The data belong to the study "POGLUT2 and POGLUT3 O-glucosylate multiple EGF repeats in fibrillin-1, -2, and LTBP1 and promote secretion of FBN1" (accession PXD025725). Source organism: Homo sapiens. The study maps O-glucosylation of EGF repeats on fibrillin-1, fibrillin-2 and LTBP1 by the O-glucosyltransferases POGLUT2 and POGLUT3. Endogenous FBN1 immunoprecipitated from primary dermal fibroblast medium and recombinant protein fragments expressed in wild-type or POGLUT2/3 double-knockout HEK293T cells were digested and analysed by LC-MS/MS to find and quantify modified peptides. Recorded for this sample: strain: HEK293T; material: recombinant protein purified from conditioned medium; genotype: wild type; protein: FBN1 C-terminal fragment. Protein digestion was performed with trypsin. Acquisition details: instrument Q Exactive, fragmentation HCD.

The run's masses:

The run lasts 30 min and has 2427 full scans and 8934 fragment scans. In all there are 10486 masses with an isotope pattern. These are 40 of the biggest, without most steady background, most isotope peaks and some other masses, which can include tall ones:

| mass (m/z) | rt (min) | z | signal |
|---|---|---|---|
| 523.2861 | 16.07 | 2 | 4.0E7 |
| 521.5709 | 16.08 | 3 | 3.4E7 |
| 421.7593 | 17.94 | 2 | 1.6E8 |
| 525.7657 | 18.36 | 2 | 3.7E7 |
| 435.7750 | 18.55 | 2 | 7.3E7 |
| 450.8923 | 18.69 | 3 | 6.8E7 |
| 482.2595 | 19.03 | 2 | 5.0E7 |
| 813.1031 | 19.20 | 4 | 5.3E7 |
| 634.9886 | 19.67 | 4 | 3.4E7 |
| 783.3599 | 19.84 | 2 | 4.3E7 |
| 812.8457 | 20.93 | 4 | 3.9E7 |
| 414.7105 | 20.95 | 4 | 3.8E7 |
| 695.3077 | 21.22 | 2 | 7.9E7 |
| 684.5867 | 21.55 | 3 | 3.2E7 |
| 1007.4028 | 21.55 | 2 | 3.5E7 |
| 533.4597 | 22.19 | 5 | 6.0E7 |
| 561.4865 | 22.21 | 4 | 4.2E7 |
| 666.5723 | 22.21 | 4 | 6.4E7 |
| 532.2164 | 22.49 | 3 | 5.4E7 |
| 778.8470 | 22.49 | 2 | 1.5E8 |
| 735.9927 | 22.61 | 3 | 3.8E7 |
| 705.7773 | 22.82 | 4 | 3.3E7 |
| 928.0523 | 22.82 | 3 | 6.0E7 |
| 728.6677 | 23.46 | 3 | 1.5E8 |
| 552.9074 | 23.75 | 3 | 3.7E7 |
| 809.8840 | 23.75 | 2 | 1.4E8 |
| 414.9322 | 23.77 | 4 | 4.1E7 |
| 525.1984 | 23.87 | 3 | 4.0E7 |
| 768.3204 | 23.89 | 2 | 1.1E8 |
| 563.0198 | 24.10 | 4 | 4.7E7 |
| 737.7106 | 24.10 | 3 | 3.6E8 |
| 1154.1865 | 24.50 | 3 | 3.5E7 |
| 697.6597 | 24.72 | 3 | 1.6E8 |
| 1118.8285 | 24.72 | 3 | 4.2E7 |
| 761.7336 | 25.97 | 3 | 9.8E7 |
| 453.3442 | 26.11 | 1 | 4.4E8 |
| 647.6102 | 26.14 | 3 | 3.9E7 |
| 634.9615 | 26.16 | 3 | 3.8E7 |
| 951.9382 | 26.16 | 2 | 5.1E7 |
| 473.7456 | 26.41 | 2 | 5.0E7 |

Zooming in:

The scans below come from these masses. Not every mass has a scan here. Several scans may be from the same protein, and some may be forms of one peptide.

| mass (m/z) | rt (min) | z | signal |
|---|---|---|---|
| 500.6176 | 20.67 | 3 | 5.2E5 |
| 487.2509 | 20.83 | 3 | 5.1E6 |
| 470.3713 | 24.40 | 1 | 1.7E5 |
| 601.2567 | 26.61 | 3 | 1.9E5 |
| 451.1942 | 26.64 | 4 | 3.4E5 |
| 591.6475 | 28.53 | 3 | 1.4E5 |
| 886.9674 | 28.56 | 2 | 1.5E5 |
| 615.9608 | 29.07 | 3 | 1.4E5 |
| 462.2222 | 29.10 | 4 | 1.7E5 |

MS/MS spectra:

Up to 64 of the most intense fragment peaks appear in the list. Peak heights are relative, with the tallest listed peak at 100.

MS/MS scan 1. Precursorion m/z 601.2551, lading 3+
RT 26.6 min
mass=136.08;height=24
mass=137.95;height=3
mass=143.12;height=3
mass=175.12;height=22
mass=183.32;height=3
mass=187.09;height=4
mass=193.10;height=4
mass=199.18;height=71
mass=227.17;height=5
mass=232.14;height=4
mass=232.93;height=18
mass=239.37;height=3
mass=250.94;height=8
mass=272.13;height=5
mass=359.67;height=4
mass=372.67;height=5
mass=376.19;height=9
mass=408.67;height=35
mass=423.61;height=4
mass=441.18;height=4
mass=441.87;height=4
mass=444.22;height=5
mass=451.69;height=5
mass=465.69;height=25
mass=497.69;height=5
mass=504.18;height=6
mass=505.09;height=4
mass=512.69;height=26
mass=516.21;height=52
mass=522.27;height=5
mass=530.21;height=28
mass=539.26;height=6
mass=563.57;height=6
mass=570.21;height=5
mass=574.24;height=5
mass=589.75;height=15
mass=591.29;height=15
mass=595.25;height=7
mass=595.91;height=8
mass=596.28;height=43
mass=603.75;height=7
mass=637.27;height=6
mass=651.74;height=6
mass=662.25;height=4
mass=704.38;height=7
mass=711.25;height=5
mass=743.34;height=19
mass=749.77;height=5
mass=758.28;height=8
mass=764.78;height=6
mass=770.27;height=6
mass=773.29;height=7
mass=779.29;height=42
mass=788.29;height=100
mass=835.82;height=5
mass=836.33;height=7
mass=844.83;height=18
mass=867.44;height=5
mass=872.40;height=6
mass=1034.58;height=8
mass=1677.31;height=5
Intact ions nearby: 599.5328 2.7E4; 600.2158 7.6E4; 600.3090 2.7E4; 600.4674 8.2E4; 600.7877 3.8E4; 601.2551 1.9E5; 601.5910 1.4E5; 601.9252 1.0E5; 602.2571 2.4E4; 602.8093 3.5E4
Assignments: 175.12 [y(1) +R], 376.19 [y(3) +SN], 539.26 [y(4) +Y], 596.28 [y(5) +G], 743.34 [y(6) +F], 872.40 [y(7) +E], 570.21 [y(9)++ +D[+37.9469]N], 651.74 [y(10)++ +Y], 788.29 [y(12)++ +SW], 844.83 [y(13)++ +I], 227.17 [b(2) +LI], 272.13 [y(2)-NH3], 779.29 [y(12)-H2O++], 835.82 [y(13)-H2O++], 836.33 [y(13)-NH3++], 199.18 [a(2)], 595.25 [precursor-H2O+++], 136.08 [Imm-Y]
ID: LISWYDNEFGYSNR + a calcium ion in place of two protons (+37.947 Da) (site open), probability 0.90

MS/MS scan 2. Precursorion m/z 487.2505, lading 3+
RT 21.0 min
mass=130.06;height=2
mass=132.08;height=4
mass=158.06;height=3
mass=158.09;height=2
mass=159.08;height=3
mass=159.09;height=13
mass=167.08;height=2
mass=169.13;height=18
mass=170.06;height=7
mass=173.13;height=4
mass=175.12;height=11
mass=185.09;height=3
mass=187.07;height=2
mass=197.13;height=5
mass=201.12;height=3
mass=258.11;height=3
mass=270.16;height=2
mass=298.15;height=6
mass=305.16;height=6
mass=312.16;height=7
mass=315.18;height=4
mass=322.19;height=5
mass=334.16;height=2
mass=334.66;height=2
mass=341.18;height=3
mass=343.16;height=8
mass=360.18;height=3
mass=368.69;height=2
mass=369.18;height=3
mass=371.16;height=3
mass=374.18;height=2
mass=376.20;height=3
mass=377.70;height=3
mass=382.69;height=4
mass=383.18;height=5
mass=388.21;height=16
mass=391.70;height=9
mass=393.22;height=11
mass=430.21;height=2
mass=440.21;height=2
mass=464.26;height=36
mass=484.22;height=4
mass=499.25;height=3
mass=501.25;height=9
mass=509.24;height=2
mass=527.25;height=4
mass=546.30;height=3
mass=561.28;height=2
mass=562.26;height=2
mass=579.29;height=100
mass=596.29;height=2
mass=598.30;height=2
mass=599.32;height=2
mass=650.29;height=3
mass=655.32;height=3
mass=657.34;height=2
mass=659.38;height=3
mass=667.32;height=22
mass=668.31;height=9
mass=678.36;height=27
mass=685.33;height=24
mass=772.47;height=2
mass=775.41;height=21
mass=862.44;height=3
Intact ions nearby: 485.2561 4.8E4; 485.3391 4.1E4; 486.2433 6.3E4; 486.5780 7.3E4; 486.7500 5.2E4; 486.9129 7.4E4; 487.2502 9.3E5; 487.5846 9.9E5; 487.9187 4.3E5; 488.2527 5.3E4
Assignments: no assignments
ID: no peptide assigned

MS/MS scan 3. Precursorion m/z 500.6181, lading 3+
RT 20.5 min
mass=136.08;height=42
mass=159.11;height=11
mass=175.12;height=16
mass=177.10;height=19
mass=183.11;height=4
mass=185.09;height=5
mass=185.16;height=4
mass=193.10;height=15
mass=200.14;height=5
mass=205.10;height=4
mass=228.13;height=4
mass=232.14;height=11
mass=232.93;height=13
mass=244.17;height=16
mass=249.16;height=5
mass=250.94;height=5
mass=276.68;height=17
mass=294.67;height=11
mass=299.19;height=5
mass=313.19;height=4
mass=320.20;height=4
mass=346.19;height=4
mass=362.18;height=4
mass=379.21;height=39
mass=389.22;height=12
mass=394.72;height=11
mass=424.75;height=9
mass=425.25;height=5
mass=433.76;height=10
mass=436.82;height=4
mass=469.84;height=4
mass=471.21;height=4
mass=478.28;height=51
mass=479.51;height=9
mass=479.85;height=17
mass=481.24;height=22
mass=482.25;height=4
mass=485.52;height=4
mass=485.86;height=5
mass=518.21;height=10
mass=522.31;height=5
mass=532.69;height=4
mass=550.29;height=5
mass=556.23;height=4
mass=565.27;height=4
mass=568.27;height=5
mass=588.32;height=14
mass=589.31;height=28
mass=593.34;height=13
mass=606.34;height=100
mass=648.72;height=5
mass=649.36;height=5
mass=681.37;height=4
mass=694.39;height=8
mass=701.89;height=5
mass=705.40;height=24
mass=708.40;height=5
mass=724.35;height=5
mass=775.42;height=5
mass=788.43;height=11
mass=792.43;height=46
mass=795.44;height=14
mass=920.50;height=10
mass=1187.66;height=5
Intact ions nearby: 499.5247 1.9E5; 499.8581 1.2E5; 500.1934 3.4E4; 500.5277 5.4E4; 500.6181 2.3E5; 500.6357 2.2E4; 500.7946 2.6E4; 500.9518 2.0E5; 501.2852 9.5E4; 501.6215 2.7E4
Assignments: 175.12 [y(1) +R], 232.14 [y(2) +G], 379.21 [y(3) +F], 478.28 [y(4) +V], 606.34 [y(5) +Q], 705.40 [y(6) +V], 792.43 [y(7) +S], 920.50 [y(8) +Q], 1187.66 [y(11) +GPL], 701.89 [y(13)++ +SK], 185.09 [b(2) +PS], 313.19 [b(3) +K], 708.40 [b(7)], 795.44 [b(8) +S], 362.18 [y(3)-NH3], 589.31 [y(5)-NH3], 775.42 [y(7)-NH3], 346.19 [b(7)-NH3++], 389.22 [b(8)-H2O++], 177.10 [FG-CO internal], 200.14 [VQ-CO internal], 205.10 [FG internal], 228.13 [VQ internal]
ID: PSKGPLQSVQVFGR, probability 0.99

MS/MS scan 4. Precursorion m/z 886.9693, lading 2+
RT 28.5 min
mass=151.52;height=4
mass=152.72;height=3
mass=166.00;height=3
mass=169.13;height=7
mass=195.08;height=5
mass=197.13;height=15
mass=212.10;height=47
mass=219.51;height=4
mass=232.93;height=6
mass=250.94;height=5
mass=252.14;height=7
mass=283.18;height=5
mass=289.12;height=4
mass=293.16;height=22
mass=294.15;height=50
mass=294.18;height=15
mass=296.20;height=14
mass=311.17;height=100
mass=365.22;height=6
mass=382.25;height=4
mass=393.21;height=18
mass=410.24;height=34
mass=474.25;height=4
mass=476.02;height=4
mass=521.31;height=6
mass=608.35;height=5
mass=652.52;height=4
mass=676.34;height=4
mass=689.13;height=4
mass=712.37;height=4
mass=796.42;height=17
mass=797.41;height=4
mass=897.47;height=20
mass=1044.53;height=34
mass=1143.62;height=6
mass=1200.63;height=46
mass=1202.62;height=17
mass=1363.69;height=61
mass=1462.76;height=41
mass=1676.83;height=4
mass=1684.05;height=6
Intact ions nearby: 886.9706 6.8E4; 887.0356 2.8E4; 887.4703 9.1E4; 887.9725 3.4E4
Assignments: 294.18 [y(2) +FK], 521.31 [y(4) +NI], 608.35 [y(5) +S], 796.42 [y(7) +TS], 897.47 [y(8) +T], 1044.53 [y(9) +F], 1143.62 [y(10) +V], 1200.63 [y(11) +G], 1363.69 [y(12) +Y], 1462.76 [y(13) +V], 212.10 [b(2) +NP], 311.17 [b(3) +V], 410.24 [b(4) +V], 195.08 [b(2)-NH3], 293.16 [b(3)-H2O], 294.15 [b(3)-NH3], 393.21 [b(4)-NH3], 712.37 [b(7)-NH3], 283.18 [a(3)], 382.25 [a(4)], 169.13 [PV-CO internal], 197.13 [PV internal], 289.12 [SSN internal], 296.20 [PVV internal]
ID: NPVVYGVFTTSSNIFK, probability 0.99

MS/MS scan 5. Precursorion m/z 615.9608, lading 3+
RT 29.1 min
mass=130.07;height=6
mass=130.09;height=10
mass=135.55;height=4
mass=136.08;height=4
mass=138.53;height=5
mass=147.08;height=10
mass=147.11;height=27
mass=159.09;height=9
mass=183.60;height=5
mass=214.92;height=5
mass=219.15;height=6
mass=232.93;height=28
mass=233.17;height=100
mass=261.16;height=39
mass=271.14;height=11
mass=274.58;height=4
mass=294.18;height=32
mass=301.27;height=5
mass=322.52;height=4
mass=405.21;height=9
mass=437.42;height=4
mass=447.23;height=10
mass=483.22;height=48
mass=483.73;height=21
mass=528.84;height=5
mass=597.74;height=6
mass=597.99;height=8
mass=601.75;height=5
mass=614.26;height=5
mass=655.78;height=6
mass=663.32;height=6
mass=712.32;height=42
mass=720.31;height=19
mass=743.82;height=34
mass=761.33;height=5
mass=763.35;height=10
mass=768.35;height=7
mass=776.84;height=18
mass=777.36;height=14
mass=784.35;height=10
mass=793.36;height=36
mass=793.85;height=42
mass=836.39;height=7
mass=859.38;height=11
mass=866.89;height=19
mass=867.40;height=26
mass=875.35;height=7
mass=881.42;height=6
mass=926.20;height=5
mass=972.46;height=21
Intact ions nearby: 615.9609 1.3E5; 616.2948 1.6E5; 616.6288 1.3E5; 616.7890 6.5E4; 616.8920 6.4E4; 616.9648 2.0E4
Assignments: 147.11 [y(1) +K], 294.18 [y(2) +F], 768.35 [y(6)], 881.42 [y(7) +I], 601.75 [y(10)++ +PAD[+37.9559]], 743.82 [y(13)++ +GNL], 793.36 [y(14)++ +V], 866.89 [y(15)++ +F], 261.16 [b(2) +LF], 130.09 [y(1)-NH3], 405.21 [y(3)-H2O], 784.35 [y(14)-H2O++], 233.17 [a(2)], 271.14 [VGN internal], 867.40 [y(15)++ isotope]
ID: LFVGNLPADITEDEFK plus a potassium ion in place of a proton (+37.956 Da), site not determined, probability 0.90

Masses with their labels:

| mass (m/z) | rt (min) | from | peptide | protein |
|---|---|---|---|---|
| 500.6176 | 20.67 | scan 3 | PSKGPLQSVQVFGR | RPS16 |
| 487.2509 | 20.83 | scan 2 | unknown | - |
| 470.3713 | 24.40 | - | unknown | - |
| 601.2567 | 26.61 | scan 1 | LISWYDNEFGYSNR with a calcium ion in place of two protons (+37.947 Da); the site is not settled | GAPDH |
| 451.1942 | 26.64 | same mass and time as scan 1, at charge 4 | LISWYDNEFGYSNR plus a calcium ion in place of two protons (+37.947 Da), site not determined | GAPDH |
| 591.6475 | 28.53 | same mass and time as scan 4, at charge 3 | NPVVYGVFTTSSNIFK | SEMA3A |
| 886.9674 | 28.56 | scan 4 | NPVVYGVFTTSSNIFK | SEMA3A |
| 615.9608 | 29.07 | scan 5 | LFVGNLPADITEDEFK, carrying a potassium ion in place of a proton (+37.956 Da) at an undetermined site | SFPQ |
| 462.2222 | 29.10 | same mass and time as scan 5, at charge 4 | LFVGNLPADITEDEFK + a potassium ion in place of a proton (+37.956 Da) (site open) | SFPQ |